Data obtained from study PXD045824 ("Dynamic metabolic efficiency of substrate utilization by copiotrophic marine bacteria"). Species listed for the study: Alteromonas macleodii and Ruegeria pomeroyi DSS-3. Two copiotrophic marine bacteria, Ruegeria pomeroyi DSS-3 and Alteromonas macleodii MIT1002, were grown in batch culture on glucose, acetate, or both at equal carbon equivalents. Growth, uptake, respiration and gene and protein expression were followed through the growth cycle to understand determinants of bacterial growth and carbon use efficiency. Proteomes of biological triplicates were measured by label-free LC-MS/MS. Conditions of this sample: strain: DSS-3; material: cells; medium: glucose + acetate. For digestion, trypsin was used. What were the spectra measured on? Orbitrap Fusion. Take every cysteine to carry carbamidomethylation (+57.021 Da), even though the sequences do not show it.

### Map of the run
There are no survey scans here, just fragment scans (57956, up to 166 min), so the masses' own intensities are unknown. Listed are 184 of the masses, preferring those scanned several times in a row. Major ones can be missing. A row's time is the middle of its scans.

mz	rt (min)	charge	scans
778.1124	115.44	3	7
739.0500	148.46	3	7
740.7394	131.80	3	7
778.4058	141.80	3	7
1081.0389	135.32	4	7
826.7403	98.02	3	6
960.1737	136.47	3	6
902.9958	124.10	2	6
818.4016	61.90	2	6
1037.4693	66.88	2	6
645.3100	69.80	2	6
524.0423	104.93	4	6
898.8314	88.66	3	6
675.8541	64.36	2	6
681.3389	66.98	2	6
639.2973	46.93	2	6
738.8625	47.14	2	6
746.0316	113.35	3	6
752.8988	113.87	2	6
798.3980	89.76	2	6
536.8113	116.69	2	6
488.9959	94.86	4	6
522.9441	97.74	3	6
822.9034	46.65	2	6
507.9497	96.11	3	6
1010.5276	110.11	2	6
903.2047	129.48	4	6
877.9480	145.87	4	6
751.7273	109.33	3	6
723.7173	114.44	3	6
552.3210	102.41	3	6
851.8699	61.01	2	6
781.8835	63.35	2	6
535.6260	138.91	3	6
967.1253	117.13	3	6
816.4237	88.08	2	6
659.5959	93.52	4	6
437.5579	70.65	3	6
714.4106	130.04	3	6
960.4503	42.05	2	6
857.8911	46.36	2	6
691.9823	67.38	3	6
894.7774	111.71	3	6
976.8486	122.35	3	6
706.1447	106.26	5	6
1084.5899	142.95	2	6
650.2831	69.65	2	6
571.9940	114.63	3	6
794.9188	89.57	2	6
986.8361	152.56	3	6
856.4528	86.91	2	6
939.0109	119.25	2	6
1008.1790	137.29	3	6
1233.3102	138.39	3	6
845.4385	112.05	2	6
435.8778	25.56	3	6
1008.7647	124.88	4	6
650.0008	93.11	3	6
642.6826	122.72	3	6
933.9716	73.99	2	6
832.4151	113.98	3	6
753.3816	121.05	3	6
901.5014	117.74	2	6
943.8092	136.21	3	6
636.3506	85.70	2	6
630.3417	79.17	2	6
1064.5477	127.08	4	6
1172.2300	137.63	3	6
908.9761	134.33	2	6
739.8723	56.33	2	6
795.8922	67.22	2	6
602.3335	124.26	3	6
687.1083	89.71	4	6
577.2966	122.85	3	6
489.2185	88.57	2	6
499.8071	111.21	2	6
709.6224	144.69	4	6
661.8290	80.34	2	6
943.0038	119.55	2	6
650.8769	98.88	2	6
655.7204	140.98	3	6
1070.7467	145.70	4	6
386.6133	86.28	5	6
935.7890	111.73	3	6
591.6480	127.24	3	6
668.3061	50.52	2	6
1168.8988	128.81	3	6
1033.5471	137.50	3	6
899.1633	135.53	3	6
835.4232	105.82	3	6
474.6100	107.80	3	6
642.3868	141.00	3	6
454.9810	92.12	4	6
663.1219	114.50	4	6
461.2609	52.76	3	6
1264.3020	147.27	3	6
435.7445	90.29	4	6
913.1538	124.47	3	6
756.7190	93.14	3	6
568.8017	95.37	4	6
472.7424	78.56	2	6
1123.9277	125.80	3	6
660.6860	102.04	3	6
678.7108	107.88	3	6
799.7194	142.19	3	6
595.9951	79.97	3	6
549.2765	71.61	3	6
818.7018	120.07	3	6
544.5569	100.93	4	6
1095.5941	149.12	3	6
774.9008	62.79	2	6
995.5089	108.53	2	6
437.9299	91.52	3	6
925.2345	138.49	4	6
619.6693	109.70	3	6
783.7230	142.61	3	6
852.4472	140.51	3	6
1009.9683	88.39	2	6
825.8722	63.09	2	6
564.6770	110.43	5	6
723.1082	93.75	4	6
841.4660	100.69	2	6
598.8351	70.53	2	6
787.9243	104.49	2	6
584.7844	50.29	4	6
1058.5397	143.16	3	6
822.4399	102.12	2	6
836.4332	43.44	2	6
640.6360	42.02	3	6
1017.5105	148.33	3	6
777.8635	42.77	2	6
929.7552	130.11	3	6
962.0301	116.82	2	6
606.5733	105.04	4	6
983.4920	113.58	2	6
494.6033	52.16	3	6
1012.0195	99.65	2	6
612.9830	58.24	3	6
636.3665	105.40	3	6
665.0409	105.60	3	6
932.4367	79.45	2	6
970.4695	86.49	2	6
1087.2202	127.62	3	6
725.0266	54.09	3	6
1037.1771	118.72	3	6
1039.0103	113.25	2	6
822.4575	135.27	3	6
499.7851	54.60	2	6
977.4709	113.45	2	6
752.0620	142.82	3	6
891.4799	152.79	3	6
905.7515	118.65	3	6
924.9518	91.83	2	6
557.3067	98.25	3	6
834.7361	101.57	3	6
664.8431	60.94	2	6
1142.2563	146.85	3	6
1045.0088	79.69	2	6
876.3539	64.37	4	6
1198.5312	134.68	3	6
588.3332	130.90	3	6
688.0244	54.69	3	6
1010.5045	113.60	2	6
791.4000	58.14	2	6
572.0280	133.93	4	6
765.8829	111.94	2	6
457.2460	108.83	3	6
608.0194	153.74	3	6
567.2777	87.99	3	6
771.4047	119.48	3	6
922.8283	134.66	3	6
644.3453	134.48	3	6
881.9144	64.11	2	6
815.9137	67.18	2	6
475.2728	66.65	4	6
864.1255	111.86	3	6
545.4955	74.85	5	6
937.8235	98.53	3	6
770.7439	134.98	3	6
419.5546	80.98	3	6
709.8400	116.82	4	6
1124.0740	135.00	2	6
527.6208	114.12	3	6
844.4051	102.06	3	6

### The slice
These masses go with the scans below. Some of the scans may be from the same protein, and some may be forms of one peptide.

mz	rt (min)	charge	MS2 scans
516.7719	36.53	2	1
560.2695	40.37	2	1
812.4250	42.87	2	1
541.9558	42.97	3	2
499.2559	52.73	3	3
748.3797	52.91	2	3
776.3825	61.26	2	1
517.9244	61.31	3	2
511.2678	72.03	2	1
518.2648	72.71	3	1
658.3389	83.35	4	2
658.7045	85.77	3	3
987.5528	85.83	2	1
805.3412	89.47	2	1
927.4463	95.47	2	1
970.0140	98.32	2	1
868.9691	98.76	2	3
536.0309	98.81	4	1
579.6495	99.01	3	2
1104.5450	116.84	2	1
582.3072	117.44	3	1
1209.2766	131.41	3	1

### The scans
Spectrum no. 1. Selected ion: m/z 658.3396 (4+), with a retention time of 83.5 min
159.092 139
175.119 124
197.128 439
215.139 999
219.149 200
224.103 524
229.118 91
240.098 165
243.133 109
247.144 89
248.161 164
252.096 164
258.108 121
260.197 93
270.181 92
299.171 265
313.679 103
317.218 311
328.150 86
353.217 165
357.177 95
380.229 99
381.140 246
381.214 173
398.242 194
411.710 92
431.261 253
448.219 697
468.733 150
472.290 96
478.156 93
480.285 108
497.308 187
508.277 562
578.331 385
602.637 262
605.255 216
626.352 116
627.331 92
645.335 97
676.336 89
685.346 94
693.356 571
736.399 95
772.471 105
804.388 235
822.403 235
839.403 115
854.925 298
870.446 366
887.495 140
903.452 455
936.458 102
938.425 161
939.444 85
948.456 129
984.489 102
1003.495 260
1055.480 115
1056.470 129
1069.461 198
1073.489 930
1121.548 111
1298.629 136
Peak assignments:
  248.161 y2
  270.181 internal-GLV
  299.171 b3
  328.150 internal-PET
  357.177 internal-VEQ
  380.229 b4-H2O
  381.214 b4-NH3
  398.242 b4
  480.285 b5-NH3
  497.308 b5
  508.277 y4
  602.637 y15+++
  626.352 b6
  627.331 y5-H2O
  645.335 y5
  736.399 b7-H2O
  854.925 y14++
  870.446 y7
  903.452 y15++
  984.489 y8
  1121.548 y9
Peptide call: QGLVVEQAPPETLFHNPQHPYTK
Estimated probability: 99%
Not ruled out: none close

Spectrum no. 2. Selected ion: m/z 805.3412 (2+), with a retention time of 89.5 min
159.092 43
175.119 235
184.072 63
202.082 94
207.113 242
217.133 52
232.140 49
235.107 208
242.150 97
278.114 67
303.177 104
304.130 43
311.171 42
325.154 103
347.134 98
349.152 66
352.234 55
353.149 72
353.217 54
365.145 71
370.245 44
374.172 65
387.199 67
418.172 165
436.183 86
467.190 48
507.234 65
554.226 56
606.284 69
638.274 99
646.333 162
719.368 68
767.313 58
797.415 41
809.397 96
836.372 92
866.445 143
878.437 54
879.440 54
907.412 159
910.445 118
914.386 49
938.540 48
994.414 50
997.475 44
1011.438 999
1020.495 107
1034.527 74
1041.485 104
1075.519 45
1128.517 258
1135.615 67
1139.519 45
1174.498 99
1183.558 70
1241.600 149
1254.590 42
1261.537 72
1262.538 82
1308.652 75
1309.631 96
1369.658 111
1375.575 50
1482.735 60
Peak assignments:
  175.119 y1
  184.072 internal-SGG-H2O
  202.082 internal-SGG
  207.113 a2
  235.107 b2
  347.134 internal-YNS-H2O
  349.152 b3
  365.145 internal-YNS
  374.172 internal-PFE
  418.172 b4-H2O
  436.183 b4
  507.234 y5
  638.274 y6
  767.313 y7
  914.386 y8
  994.414 y9-NH3
  1011.438 y9
  1174.498 y10
  1261.537 y11
  1262.538 y11 M+1
  1375.575 y12
Peptide call: AYNSYPFEMSGGMR
Estimated probability: 99%
Not ruled out: none close
Apparently also in the isolation window: KLQLSMTYPMSVGR (2+, m/z 805.92): y2 232.140, b3 370.245, y6 646.333, y7 809.397, y8 910.445, y9 1041.485, y10 1128.517, y11 1241.600, y12 1369.658, y13 1482.735

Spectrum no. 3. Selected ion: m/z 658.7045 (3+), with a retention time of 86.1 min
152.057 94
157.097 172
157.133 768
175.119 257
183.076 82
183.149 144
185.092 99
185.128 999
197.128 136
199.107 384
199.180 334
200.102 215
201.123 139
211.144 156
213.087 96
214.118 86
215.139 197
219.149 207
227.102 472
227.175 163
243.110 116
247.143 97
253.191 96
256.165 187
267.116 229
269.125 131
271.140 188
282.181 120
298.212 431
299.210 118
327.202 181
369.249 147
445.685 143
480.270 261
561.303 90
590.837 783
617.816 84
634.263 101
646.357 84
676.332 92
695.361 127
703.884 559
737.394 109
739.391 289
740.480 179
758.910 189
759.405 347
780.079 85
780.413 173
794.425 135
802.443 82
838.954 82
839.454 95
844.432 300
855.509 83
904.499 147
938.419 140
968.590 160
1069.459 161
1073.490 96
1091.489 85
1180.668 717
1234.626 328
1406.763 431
Peak assignments:
  157.133 a2
  183.149 internal-PI-CO
  185.092 internal-PD-CO
  185.128 b2
  199.107 internal-PE-CO
  199.180 internal-LI-CO
  200.102 internal-AQ
  211.144 internal-PI
  213.087 internal-PD
  227.102 internal-PE
  227.175 internal-LI
  256.165 internal-IAA
  271.140 internal-AAQ
  298.212 b3
  369.249 b4
  590.837 y10++
  646.357 y11-H2O++
  703.884 y12++
  740.480 y6
  758.910 y13-H2O++
  759.405 y13-NH3++
  794.425 y14-H2O++
  838.954 y15++
  839.454 y15++ M+1
  855.509 y7
  968.590 y8
  1180.668 y10
  1234.626 b12
  1406.763 y12
Peptide call: ALIAAQPEPDIDRPINLK
Estimated probability: 90%
Not ruled out: none close

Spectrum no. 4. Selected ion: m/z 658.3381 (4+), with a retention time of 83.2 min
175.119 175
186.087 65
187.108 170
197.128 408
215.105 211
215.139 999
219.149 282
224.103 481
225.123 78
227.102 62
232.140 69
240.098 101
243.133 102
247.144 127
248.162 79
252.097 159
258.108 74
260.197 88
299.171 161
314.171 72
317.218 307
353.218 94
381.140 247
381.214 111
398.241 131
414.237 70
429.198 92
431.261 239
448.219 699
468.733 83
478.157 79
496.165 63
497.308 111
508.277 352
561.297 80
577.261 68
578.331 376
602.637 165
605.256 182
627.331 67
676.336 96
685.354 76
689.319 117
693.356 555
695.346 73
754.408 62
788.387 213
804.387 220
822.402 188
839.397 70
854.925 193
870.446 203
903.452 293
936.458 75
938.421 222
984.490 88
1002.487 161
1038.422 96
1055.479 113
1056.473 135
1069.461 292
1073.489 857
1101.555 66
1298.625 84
The same precursor as scan 1 and at about the same time. Shared peaks include that scan's b5, y2, y4, y7, y8, y14++, y15++ and y15+++.
Peak assignments:
  186.087 b2
  248.162 y2
  299.171 b3
  381.214 b4-NH3
  398.241 b4
  497.308 b5
  508.277 y4
  602.637 y15+++
  627.331 y5-H2O
  754.408 b7
  854.925 y14++
  870.446 y7
  903.452 y15++
  984.490 y8
  1101.555 b20-H2O++
Peptide call: QGLVVEQAPPETLFHNPQHPYTK
Estimated probability: 99%
Not ruled out: none close

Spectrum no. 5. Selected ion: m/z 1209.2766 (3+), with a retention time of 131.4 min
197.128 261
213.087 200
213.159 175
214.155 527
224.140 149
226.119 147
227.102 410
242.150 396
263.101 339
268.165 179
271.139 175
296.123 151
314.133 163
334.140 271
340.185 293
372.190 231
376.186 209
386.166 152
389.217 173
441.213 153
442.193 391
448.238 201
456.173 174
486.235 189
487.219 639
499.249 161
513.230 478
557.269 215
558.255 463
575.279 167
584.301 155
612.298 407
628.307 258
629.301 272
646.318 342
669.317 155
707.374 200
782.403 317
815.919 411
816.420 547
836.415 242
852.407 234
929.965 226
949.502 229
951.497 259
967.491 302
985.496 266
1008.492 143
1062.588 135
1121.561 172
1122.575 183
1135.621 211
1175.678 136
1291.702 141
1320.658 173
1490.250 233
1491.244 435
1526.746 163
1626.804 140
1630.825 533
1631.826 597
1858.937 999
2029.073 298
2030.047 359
Peak assignments:
  213.087 internal-PD
  214.155 a2
  224.140 b2-H2O
  226.119 internal-PQ
  227.102 internal-PE
  242.150 b2
  263.101 internal-FD
  268.165 internal-GLP
  296.123 internal-PDT-H2O
  314.133 internal-PDT
  334.140 internal-FDA
  340.185 internal-PEI
  372.190 b3-NH3
  376.186 internal-LFD
  389.217 b3
  442.193 internal-PDTQ
  448.238 y4
  456.173 internal-PQDD
  486.235 b4-H2O
  487.219 b4-NH3
  513.230 internal-PDTQA
  557.269 b5-H2O
  558.255 b5-NH3
  575.279 b5
  612.298 internal-PDTQAV
  628.307 b6-H2O
  629.301 b6-NH3
  646.318 b6
  707.374 y6
  815.919 y14++
  816.420 y14++ M+1
  836.415 y7
  929.965 y16++
  949.502 y8
  967.491 b9-H2O
  985.496 b9
  1062.588 y9
  1175.678 y10
  1320.658 y24++
  1490.250 y27++
  1630.825 y14
  1631.826 y14 M+1
  1858.937 y16
Peptide call: QLFDAAPEIPDTQAVGLPMPQDDLILEMKDVSK isolated at M+1
Estimated probability: 90%
Not ruled out: none close

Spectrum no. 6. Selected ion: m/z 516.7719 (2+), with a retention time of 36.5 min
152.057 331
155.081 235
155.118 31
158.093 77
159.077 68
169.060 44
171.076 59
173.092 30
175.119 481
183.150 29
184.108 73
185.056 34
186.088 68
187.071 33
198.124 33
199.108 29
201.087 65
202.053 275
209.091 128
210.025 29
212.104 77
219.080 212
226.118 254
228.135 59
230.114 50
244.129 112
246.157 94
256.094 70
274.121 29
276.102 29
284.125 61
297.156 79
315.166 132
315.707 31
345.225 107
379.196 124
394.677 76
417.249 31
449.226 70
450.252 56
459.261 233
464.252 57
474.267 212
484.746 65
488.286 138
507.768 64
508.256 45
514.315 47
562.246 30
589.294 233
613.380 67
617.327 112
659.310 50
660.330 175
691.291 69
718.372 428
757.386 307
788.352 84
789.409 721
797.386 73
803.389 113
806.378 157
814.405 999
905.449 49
Peak assignments:
  158.093 y1-NH3
  175.119 y1
  226.118 b2-H2O
  244.129 b2
  297.156 b3-H2O
  315.166 b3
  417.249 y3
  450.252 y8-H2O++
  459.261 y8++
  488.286 y4
  507.768 p-H2O++
  508.256 p-NH3++
  617.327 y5
  718.372 y6
  789.409 y7
Peptide call: DKATEALER
Estimated probability: 99%
Not ruled out: none close
Apparently also in the isolation window: AM(ox)GPADEVAR (2+, m/z 516.74): b2 219.080, y2 246.157, b3 276.102, y3 345.225, y4 474.267, y5 589.294, y6 660.330, y7 757.386, y8 814.405

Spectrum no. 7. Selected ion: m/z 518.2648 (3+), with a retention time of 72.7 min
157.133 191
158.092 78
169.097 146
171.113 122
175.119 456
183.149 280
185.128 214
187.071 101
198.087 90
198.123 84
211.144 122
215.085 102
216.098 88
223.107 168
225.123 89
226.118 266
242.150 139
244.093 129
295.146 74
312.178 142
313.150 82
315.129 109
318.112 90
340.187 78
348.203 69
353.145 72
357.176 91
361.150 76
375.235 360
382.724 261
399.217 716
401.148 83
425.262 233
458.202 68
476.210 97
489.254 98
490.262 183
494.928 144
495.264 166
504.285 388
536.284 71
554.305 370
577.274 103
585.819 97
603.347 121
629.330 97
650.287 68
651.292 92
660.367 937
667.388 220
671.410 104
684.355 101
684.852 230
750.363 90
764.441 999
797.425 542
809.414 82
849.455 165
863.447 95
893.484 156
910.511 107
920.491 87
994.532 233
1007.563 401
Peak assignments:
  158.092 y1-NH3
  175.119 y1
  225.123 b2-NH3
  242.150 b2
  312.178 y2
  315.129 internal-QDA
  318.112 internal-DAM
  340.187 internal-EPL
  357.176 b3
  382.724 y6++
  425.262 y3
  489.254 y8-NH3++
  554.305 y4
  667.388 y5
  764.441 y6
  893.484 y7
  994.532 y8
Peptide call: IQDAMTEPLEIHR
Estimated probability: 99%
Not ruled out: none close
Apparently also in the isolation window: APQSYPIHGIDISR (3+, m/z 518.61): b2 169.097, y3 375.235, y4 490.262, y5 603.347, y6 660.367, y7 797.425, y8 910.511, y9 1007.563

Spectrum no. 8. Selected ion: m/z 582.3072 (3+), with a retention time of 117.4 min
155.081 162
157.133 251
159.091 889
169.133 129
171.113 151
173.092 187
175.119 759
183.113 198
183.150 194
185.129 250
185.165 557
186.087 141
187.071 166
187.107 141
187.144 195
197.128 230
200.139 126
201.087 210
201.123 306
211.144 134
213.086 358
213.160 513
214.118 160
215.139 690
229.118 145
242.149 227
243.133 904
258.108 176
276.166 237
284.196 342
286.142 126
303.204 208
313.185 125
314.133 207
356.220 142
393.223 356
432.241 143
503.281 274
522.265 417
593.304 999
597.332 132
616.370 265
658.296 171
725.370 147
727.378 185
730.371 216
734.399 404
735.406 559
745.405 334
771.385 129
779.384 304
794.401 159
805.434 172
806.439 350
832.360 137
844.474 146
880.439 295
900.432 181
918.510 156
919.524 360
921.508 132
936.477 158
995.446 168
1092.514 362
Peak assignments:
  159.091 imm. W
  175.119 y1
  185.165 a2
  186.087 internal-GAG
  213.160 b2
  242.149 internal-ALG
  284.196 b3
  313.185 internal-ALGA
  314.133 internal-PDT
  393.223 y3
  522.265 y4
  593.304 y5
  779.384 y6
  880.439 y7
  995.446 y8
  1092.514 y9
Peptide call: LVALGAGAPDTWAEAFR
Estimated probability: 90%
Not ruled out: LVALGAGAPESWAEAFR (confidence 10%)
Apparently also in the isolation window: VKEDGEIEVEIAEGVK (3+, m/z 581.97): y3 303.204, y5 503.281, y6 616.370, y7 745.405, b7 771.385, y8 844.474, b8 900.432

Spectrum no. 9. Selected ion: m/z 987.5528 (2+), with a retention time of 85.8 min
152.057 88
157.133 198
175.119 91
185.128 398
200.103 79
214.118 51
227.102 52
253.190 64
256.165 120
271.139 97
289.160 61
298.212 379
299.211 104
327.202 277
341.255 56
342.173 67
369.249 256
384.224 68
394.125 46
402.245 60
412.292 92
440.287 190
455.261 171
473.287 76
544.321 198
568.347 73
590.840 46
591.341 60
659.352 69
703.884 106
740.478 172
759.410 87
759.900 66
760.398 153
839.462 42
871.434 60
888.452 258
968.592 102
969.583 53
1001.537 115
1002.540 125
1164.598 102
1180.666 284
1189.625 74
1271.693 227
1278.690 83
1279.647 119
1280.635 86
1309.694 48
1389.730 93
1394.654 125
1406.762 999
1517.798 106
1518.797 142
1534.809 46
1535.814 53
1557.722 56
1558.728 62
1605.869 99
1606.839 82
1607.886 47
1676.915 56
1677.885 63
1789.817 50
Same neutral mass as scan 3, in a different charge state and at about the same time. Recurring here: that scan's b3, b4, y6, y8, y10, y10++, y12 and y12++.
Peak assignments:
  157.133 a2
  185.128 b2
  200.103 internal-AQ
  227.102 internal-PE
  256.165 internal-IAA
  271.139 internal-AAQ
  298.212 b3
  341.255 a4
  369.249 b4
  384.224 internal-IAAQ
  412.292 a5
  440.287 b5
  568.347 b6
  590.840 y10++
  591.341 y10++ M+1
  703.884 y12++
  740.478 y6
  759.410 y13-NH3++
  968.592 y8
  1180.666 y10
  1309.694 y11
  1389.730 y12-NH3
  1406.762 y12
  1517.798 y13-NH3
  1518.797 y13-NH3 M+1
  1534.809 y13
  1535.814 y13 M+1
  1605.869 y14
  1676.915 y15
Peptide call: ALIAAQPEPDIDRPINLK
Estimated probability: 99%
Not ruled out: none close
Apparently also in the isolation window: ALSGSYDDYIQTDAAINR (2+, m/z 986.96): y1 175.119, y2 289.160, y3 402.245, y4 473.287, y5 544.321, y7 760.398, y8 888.452, y9 1001.537, y10 1164.598, y12 1394.654, y13 1557.722

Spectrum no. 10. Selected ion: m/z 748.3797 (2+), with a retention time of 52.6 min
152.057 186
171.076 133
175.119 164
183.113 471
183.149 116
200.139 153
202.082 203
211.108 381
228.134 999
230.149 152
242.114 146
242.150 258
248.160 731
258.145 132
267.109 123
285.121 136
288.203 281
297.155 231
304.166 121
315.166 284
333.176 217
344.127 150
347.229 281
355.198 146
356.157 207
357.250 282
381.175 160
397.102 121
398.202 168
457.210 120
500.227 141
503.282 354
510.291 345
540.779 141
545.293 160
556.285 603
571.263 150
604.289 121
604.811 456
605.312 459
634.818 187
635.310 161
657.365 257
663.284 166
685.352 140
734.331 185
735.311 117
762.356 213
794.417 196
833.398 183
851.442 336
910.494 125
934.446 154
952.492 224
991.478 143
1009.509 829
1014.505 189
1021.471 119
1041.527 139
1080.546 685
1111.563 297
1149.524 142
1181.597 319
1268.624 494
Peak assignments:
  200.139 a2
  202.082 internal-NS
  211.108 b2-NH3
  228.134 b2
  230.149 y2-H2O
  248.160 y2
  297.155 b3-H2O
  315.166 b3
  347.229 y3
  398.202 b4-H2O
  510.291 y4
  540.779 y10++
  634.818 y12++
  657.365 y5
  794.417 y6
  851.442 y7
  952.492 y8
  1009.509 y9
  1080.546 y10
  1149.524 b11
  1181.597 y11
  1268.624 y12
Peptide call: LNSTAGTGHFYVTK
Estimated probability: 99%
Not ruled out: none close

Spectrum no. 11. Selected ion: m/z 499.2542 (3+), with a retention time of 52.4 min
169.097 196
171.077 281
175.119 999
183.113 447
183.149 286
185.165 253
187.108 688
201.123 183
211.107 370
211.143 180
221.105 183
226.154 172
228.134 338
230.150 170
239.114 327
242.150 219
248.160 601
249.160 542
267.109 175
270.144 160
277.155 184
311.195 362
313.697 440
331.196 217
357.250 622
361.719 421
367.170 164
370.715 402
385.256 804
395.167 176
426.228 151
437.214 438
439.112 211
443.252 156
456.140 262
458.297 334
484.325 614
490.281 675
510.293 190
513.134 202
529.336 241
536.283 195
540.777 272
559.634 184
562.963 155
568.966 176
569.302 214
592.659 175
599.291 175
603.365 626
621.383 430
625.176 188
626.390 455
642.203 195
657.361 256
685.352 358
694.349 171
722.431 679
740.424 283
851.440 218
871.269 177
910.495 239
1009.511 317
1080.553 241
Same neutral mass as scan 10, in a different charge state and at about the same time. Recurring here: that scan's b2, y2, y4, y5, y7, y9, y10 and y10++.
Peak assignments:
  211.107 b2-NH3
  228.134 b2
  230.150 y2-H2O
  248.160 y2
  426.228 y7++
  510.293 y4
  540.777 y10++
  657.361 y5
  851.440 y7
  1009.511 y9
  1080.553 y10
Peptide call: LNSTAGTGHFYVTK
Estimated probability: 99%
Not ruled out: none close
Apparently also in the isolation window: GAILVEPKPQEPSK (3+, m/z 498.28): b3 242.150, y3 331.196, y6 685.352, y8 910.495

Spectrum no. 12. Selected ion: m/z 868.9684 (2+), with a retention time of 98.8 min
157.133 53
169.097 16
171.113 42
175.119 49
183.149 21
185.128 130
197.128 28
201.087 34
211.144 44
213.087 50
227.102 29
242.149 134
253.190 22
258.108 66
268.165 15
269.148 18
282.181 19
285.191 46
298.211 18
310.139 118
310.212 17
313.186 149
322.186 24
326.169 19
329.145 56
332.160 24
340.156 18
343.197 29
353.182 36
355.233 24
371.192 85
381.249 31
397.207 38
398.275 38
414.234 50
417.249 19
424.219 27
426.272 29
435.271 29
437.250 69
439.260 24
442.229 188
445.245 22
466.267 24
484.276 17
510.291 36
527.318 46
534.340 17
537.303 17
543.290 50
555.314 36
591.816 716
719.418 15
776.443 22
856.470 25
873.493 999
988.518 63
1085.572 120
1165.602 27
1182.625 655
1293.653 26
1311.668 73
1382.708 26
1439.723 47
Peak assignments:
  157.133 a2
  171.113 internal-LG
  175.119 y1
  185.128 b2
  201.087 internal-AE
  213.087 internal-PD
  227.102 internal-EP
  242.149 internal-ALG
  258.108 internal-GAE
  298.211 b3
  310.139 internal-PPD
  313.186 internal-ALGA
  322.186 y2
  355.233 b4
  371.192 internal-LGAE
  398.275 a5
  426.272 b5
  435.271 y3
  437.250 y8++
  527.318 a6
  534.340 y4
  537.303 b6-H2O
  543.290 y10++
  555.314 b6
  591.816 y11++
  719.418 y6
  776.443 y7
  856.470 y8-NH3
  873.493 y8
  988.518 y9
  1085.572 y10
  1165.602 y11-NH3
  1182.625 y11
  1293.653 y12-H2O
  1311.668 y12
  1382.708 y13
  1439.723 y14
Peptide call: IALGAEPPDPGGQVLFR
Estimated probability: 99%
Not ruled out: none close

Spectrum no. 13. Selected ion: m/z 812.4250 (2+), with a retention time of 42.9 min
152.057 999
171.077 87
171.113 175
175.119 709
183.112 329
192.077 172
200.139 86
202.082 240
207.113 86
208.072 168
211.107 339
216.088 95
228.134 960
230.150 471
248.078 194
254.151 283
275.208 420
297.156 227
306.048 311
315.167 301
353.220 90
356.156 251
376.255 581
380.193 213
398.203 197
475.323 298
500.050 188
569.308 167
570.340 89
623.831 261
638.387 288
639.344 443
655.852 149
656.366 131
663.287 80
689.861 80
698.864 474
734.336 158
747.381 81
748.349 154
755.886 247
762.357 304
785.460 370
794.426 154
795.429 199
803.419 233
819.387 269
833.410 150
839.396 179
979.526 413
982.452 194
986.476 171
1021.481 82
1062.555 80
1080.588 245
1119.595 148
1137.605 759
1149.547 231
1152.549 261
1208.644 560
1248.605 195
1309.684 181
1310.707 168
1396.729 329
Relative to scan 10, this peptide measures about 128.09 Da heavier. Recurring here: scan 10's b2, b3 and b11. Shifted by that mass: scan 10's y2 to 376.255 (y3 here), y3 to 475.323 (y4 here), y4 to 638.387 (y5 here), y5 to 785.460 (y6 here), y7 to 979.526 (y8 here).
Peak assignments:
  200.139 a2
  202.082 internal-NS
  211.107 b2-NH3
  228.134 b2
  230.150 internal-TK
  275.208 y2
  297.156 b3-H2O
  315.167 b3
  376.255 y3
  398.203 b4-H2O
  475.323 y4
  569.308 y10++
  638.387 y5
  689.861 y13-H2O++
  698.864 y13++
  747.381 y14-NH3++
  755.886 y14++
  785.460 y6
  803.419 p-H2O++
  839.396 b9
  979.526 y8
  986.476 b10
  1080.588 y9
  1119.595 y10-H2O
  1137.605 y10
  1149.547 b11
  1208.644 y11
  1248.605 b12
  1309.684 y12
  1396.729 y13
Peptide call: LNSTAGTGHFYVTKK
Estimated probability: 99%
Not ruled out: none close

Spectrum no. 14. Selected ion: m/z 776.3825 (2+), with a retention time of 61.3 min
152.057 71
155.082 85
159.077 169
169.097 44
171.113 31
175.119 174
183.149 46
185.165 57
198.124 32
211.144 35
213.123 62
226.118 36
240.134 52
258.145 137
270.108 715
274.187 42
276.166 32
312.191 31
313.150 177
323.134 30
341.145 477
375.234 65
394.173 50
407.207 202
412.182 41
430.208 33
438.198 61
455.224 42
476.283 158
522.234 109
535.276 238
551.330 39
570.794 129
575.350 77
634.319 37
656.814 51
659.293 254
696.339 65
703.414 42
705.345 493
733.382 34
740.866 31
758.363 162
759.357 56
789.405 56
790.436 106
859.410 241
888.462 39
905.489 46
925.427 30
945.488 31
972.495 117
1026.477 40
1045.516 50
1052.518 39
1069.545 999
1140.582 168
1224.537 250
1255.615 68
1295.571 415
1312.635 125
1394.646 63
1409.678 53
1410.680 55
Peak assignments:
  155.082 internal-PG
  169.097 internal-AP
  175.119 y1
  183.149 internal-PL-CO
  211.144 internal-PL
  226.118 internal-APG
  240.134 b3
  270.108 internal-PGD
  276.166 y2
  312.191 internal-PLT
  341.145 internal-APGD
  394.173 b5-H2O
  407.207 y3
  412.182 b5
  430.208 y7++
  438.198 internal-PGDAP
  522.234 y4
  535.276 y9++
  570.794 y10++
  656.814 y12++
  659.293 y5
  696.339 y13-H2O++
  705.345 y13++
  740.866 y14++
  758.363 y6
  859.410 y7
  972.495 y8
  1052.518 y9-NH3
  1069.545 y9
  1140.582 y10
  1255.615 y11
  1312.635 y12
  1409.678 y13
  1410.680 y13 M+1
Peptide call: AAPGDAPLTVHDMTR
Estimated probability: 99%
Not ruled out: none close

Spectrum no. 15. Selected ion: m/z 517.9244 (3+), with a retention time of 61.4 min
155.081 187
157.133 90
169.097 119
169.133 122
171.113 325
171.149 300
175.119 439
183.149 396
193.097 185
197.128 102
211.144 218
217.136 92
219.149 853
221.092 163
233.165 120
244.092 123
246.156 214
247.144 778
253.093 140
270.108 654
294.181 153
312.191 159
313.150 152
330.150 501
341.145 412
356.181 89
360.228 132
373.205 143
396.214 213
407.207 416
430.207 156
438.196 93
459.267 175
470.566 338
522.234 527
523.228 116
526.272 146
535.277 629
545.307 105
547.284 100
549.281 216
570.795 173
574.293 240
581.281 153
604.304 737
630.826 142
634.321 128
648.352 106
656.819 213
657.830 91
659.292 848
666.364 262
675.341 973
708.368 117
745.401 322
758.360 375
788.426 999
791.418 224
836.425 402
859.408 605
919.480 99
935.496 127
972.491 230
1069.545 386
Same neutral mass as scan 14, in a different charge state and at about the same time. Recurring here: that scan's y6, y7, y7++, y8, y9, y9++, y10++ and y12++.
Peak assignments:
  175.119 y1
  244.092 internal-GDA
  270.108 internal-PGD
  294.181 internal-PLT-H2O
  312.191 internal-PLT
  330.150 y5++
  341.145 internal-APGD
  407.207 y3
  430.207 y7++
  438.196 internal-PGDAP
  470.566 y13+++
  522.234 y4
  526.272 y9-H2O++
  535.277 y9++
  570.795 y10++
  656.819 y12++
  659.292 y5
  675.341 b8-H2O
  758.360 y6
  859.408 y7
  972.491 y8
  1069.545 y9
Peptide call: AAPGDAPLTVHDMTR
Estimated probability: 99%
Not ruled out: none close

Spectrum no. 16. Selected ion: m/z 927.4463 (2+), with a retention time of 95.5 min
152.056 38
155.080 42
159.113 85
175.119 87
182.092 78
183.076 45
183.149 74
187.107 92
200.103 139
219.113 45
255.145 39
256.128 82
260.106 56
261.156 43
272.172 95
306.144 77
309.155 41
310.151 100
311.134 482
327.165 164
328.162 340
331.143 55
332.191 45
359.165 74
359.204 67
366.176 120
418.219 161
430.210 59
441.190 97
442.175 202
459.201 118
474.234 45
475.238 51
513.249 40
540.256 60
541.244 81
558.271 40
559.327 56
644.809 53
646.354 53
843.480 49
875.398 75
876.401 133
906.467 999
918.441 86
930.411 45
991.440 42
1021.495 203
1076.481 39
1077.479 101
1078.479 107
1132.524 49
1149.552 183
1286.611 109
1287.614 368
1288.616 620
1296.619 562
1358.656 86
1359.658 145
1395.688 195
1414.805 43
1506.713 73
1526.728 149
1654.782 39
Peak assignments:
  175.119 y1
  182.092 b2-H2O
  183.076 b2-NH3
  200.103 b2
  255.145 y2-NH3
  260.106 internal-QM
  272.172 y2
  310.151 b3-H2O
  311.134 b3-NH3
  328.162 b3
  331.143 internal-AQM
  359.204 y3
  430.210 internal-AQMV
  441.190 b4-H2O
  442.175 b4-NH3
  459.201 b4
  540.256 b5-H2O
  541.244 b5-NH3
  558.271 b5
  646.354 y6
  906.467 y8
  918.441 p-H2O++
  930.411 b8-H2O
  1021.495 y9
  1132.524 y10-NH3
  1149.552 y10
  1296.619 y11
  1395.688 y12
  1526.728 y13
  1654.782 y14
Peptide call: QAQMVFQDPYSSLSPR
Estimated probability: 99%
Not ruled out: none close

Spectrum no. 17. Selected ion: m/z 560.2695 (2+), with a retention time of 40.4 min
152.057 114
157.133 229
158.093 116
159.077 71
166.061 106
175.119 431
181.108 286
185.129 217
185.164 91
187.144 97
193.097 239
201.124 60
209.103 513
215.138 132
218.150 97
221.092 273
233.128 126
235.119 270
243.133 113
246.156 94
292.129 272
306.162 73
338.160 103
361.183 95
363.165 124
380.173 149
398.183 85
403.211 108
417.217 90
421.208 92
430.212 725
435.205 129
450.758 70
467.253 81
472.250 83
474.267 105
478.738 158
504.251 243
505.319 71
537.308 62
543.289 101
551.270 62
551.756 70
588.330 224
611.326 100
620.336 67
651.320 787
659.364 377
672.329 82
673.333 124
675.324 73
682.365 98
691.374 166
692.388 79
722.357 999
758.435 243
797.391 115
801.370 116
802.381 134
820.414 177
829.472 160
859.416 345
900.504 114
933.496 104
Peak assignments:
  158.093 y1-NH3
  175.119 y1
  233.128 a2
  380.173 b3-H2O
  398.183 b3
  417.217 y4
  421.208 y8-H2O++
  430.212 y8++
  478.738 y9++
  504.251 y5
  551.270 p-H2O++
  551.756 p-NH3++
  651.320 y6
  722.357 y7
  859.416 y8
Peptide call: YPHAFSGGQR
Estimated probability: 99%
Not ruled out: none close
Apparently also in the isolation window: GYAAVAGKPMR (2+, m/z 560.80): b2 221.092, b3 292.129, b4 363.165, y3 403.211, y5 588.330, y6 659.364, y7 758.435, y8 829.472, y9 900.504

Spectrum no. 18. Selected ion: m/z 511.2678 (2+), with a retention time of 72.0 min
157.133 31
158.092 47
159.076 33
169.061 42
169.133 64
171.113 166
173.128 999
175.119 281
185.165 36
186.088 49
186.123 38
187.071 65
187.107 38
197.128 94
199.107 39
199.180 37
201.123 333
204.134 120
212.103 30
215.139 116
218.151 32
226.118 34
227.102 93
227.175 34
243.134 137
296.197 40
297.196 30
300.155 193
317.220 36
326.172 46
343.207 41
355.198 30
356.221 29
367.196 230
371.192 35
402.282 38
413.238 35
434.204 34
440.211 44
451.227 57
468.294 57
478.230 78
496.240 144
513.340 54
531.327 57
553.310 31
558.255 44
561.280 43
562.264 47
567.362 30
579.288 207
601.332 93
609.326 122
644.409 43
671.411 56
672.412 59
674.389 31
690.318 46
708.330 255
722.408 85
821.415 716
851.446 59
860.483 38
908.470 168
Peak assignments:
  158.092 y1-NH3
  173.128 a2
  175.119 y1
  201.123 b2
  215.139 internal-LE-CO
  243.134 internal-LE
  296.197 b3-H2O
  371.192 internal-LEQ
  434.204 y3-NH3
  451.227 y3
  561.280 y4-H2O
  562.264 y4-NH3
  579.288 y4
  690.318 y5-H2O
  708.330 y5
  821.415 y6
Peptide call: TVLEQFER
Estimated probability: 99%
Not ruled out: none close
Apparently also in the isolation window: LGELIEYGK (2+, m/z 511.28): b2 171.113, y2 204.134, b3 300.155, y3 367.196, b4 413.238, y4 496.240, y5 609.326, y6 722.408, y7 851.446, y8 908.470

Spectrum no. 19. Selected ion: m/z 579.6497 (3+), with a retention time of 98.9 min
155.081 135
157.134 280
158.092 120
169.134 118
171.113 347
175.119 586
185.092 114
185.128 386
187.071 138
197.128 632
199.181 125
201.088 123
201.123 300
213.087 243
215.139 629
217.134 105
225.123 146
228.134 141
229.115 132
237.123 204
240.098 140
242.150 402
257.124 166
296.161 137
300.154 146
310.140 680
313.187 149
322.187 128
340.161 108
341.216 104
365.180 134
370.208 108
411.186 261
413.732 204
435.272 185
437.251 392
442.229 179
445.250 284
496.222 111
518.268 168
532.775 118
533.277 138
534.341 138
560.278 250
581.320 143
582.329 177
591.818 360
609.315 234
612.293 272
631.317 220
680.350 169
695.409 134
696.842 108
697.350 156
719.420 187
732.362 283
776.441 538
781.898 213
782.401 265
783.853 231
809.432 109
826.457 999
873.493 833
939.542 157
Same neutral mass as scan 12, at another charge and at about the same time. Shared peaks include that scan's y2, y3, y4, y6, y7, y8, y8++ and y11++.
Peak assignments:
  157.134 a2
  158.092 y1-NH3
  175.119 y1
  185.128 b2
  242.150 internal-ALG
  310.140 internal-PPD
  313.187 internal-ALGA
  322.187 y2
  340.161 internal-PGGQ
  341.216 internal-QVL
  435.272 y3
  437.251 y8++
  534.341 y4
  591.818 y11++
  719.420 y6
  776.441 y7
  873.493 y8
Peptide call: IALGAEPPDPGGQVLFR
Estimated probability: 99%
Not ruled out: none close

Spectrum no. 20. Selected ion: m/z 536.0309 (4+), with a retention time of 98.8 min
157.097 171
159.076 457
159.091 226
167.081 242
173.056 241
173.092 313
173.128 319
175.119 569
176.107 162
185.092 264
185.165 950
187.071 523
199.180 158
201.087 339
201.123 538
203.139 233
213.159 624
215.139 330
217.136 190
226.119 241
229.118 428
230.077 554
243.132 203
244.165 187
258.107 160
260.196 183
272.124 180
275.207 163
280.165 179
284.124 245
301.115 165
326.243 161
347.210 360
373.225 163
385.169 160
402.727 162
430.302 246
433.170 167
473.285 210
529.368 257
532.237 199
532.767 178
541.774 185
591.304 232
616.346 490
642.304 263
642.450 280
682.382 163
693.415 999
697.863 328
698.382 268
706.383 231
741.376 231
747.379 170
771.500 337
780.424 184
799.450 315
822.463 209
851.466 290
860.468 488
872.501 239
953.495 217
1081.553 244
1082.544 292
Peak assignments:
  175.119 y1
  284.124 internal-EPG
  347.210 y6++
  402.727 y7-H2O++
  433.170 b4-H2O
  532.237 b5-H2O
  532.767 y9-H2O++
  541.774 y9++
  591.304 y10++
  693.415 y6
  822.463 y7
  953.495 y8
  1082.544 y9
Peptide call: FTDSVIPSLVEMEPGHKVR
Estimated probability: 90%
Not ruled out: none close

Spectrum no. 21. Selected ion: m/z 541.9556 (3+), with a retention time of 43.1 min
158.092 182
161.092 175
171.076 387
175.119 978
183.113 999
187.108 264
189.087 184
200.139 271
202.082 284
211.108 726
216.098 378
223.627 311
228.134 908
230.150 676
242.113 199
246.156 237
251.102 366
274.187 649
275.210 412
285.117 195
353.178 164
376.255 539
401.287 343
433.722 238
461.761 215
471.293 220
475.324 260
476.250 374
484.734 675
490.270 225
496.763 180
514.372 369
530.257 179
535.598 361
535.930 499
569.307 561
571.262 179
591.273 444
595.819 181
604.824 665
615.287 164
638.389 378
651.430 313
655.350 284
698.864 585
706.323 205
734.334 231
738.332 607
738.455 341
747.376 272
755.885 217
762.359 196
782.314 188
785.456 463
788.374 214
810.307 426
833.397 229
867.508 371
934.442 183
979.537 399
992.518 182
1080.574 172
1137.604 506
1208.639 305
The same neutral mass as scan 13, in a different charge state and at about the same time. Recurring here: scan 13's y6, y8, y9, y10, y10++, y11, y13++ and y14++.
Peak assignments:
  200.139 a2
  211.108 b2-NH3
  216.098 internal-GTG
  228.134 b2
  275.210 y2
  376.255 y3
  461.761 y7++
  475.324 y4
  484.734 b10-H2O++
  490.270 y8++
  569.307 y10++
  595.819 y11-H2O++
  604.824 y11++
  638.389 y5
  655.350 y12++
  698.864 y13++
  747.376 y14-NH3++
  755.885 y14++
  785.456 y6
  979.537 y8
  1080.574 y9
  1137.604 y10
  1208.639 y11
Peptide call: LNSTAGTGHFYVTKK
Estimated probability: 99%
Not ruled out: none close

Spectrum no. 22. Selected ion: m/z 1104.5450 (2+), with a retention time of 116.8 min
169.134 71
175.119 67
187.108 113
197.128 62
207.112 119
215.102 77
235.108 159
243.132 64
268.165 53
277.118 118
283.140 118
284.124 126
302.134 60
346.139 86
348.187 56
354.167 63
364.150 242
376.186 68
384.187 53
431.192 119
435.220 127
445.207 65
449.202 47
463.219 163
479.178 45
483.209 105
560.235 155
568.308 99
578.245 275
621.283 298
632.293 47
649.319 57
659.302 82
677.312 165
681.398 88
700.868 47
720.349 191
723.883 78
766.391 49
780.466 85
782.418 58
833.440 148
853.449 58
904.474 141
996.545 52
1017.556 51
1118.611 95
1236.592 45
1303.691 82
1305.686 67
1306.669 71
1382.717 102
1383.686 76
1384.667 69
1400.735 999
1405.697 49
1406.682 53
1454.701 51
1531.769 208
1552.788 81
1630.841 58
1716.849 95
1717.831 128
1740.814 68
Peak assignments:
  187.108 a2
  207.112 internal-SF-CO
  215.102 b2
  235.108 internal-SF
  277.118 internal-FE
  283.140 internal-PGQ
  284.124 b3-H2O
  302.134 b3
  346.139 internal-SFE-H2O
  348.187 y4
  364.150 internal-SFE
  376.186 internal-FEV
  384.187 internal-PGQT
  431.192 b4-H2O
  435.220 y5
  449.202 b4
  463.219 internal-VSFE
  560.235 b5-H2O
  568.308 internal-PGQTLA
  578.245 b5
  621.283 y7
  649.319 a6
  659.302 b6-H2O
  677.312 b6
  700.868 y15++
  720.349 y8
  766.391 y16++
  833.440 y9
  904.474 y10
  1017.556 y11
  1118.611 y12
  1303.691 y14
  1382.717 y15-H2O
  1400.735 y15
  1531.769 y16
  1630.841 y17
Peptide call: DVSFEVMPGQTLALVGESGSGK
Estimated probability: 99%
Not ruled out: none close

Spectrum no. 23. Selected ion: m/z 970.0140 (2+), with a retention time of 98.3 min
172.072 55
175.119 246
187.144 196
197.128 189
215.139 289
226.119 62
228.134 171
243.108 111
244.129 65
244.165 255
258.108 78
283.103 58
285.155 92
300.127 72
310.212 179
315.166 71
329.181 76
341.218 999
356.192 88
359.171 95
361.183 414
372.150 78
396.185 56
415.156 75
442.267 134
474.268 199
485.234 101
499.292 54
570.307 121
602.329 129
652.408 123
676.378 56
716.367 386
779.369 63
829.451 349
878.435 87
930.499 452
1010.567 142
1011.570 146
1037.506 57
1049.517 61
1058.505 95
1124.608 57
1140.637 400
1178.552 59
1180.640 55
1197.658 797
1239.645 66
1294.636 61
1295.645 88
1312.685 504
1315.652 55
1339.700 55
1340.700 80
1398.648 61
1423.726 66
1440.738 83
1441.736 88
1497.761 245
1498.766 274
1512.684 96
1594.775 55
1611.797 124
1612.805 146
Peak assignments:
  172.072 internal-NG
  175.119 y1
  187.144 a2
  197.128 b2-H2O
  215.139 b2
  228.134 internal-LN
  243.108 internal-NQ
  285.155 internal-LNG
  310.212 b3-H2O
  329.181 internal-TLN
  356.192 internal-LNQ
  361.183 y3
  415.156 internal-NGQD
  442.267 b4
  474.268 y4
  499.292 b5
  602.329 y5
  716.367 y6
  829.451 y7
  878.435 b9-H2O
  930.499 y8
  1140.637 y10
  1180.640 y11-NH3
  1197.658 y11
  1312.685 y12
  1423.726 y13-NH3
  1440.738 y13
  1441.736 y13 M+1
  1497.761 y14
  1498.766 y14 M+1
  1594.775 y15-NH3
  1611.797 y15
  1612.805 y15 M+1
Peptide call: ITLNGQDGPLTLNQLGER
Estimated probability: 99%
Not ruled out: none close

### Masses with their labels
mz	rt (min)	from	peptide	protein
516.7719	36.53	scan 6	DKATEALER	ABC transporter (V5UZC4)
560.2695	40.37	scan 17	YPHAFSGGQR	ABC transporter (V5UZC4)
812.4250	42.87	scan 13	LNSTAGTGHFYVTKK	rpmG
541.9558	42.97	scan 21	LNSTAGTGHFYVTKK	rpmG
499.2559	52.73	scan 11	LNSTAGTGHFYVTK	rpmG
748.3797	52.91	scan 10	LNSTAGTGHFYVTK	rpmG
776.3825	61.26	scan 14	AAPGDAPLTVHDMTR	ABC transporter (V5UZC4)
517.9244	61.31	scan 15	AAPGDAPLTVHDMTR	ABC transporter (V5UZC4)
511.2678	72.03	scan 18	TVLEQFER	ABC transporter (V5UZC4)
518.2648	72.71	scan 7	IQDAMTEPLEIHR	ABC transporter (V5UZC4)
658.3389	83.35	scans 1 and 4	QGLVVEQAPPETLFHNPQHPYTK	ABC transporter (V5UZC4)
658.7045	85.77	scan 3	ALIAAQPEPDIDRPINLK	ABC transporter (V5UZC4)
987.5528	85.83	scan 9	ALIAAQPEPDIDRPINLK	ABC transporter (V5UZC4)
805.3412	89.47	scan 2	AYNSYPFEMSGGMR	ABC transporter (V5UZC4)
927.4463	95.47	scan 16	QAQMVFQDPYSSLSPR	ABC transporter (V5UZC4)
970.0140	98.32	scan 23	ITLNGQDGPLTLNQLGER	ABC transporter (V5UZC4)
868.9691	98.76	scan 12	IALGAEPPDPGGQVLFR	ABC transporter (V5UZC4)
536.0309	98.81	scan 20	FTDSVIPSLVEMEPGHKVR	ABC transporter (V5UZC4)
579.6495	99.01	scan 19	IALGAEPPDPGGQVLFR	ABC transporter (V5UZC4)
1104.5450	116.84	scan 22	DVSFEVMPGQTLALVGESGSGK	ABC transporter (V5UZC4)
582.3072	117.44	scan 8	LVALGAGAPDTWAEAFR	ABC transporter (V5UZC4)
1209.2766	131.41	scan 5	QLFDAAPEIPDTQAVGLPMPQDDLILEMKDVSK isolated at M+1	ABC transporter (V5UZC4)

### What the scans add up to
- Scans 1, 2, 3, 4, 5, 6, 7, 8, 9, 12, 14, 15, 16, 17, 18, 19, 20, 22 and 23: 15 peptides of ABC transporter (SPO0561, V5UZC4). These scans cover residues 23-44, 66-83, 132-139, 148-161, 254-286, 334-365, 374-389, 392-404, 413-421, 432-441 and 511-587 of its 590 residues.
- Scans 10, 11, 13 and 21: 2 peptides of Large ribosomal subunit protein bL33 (rpmG, Q5LP83). These scans cover residues 11-25 of its 55 residues.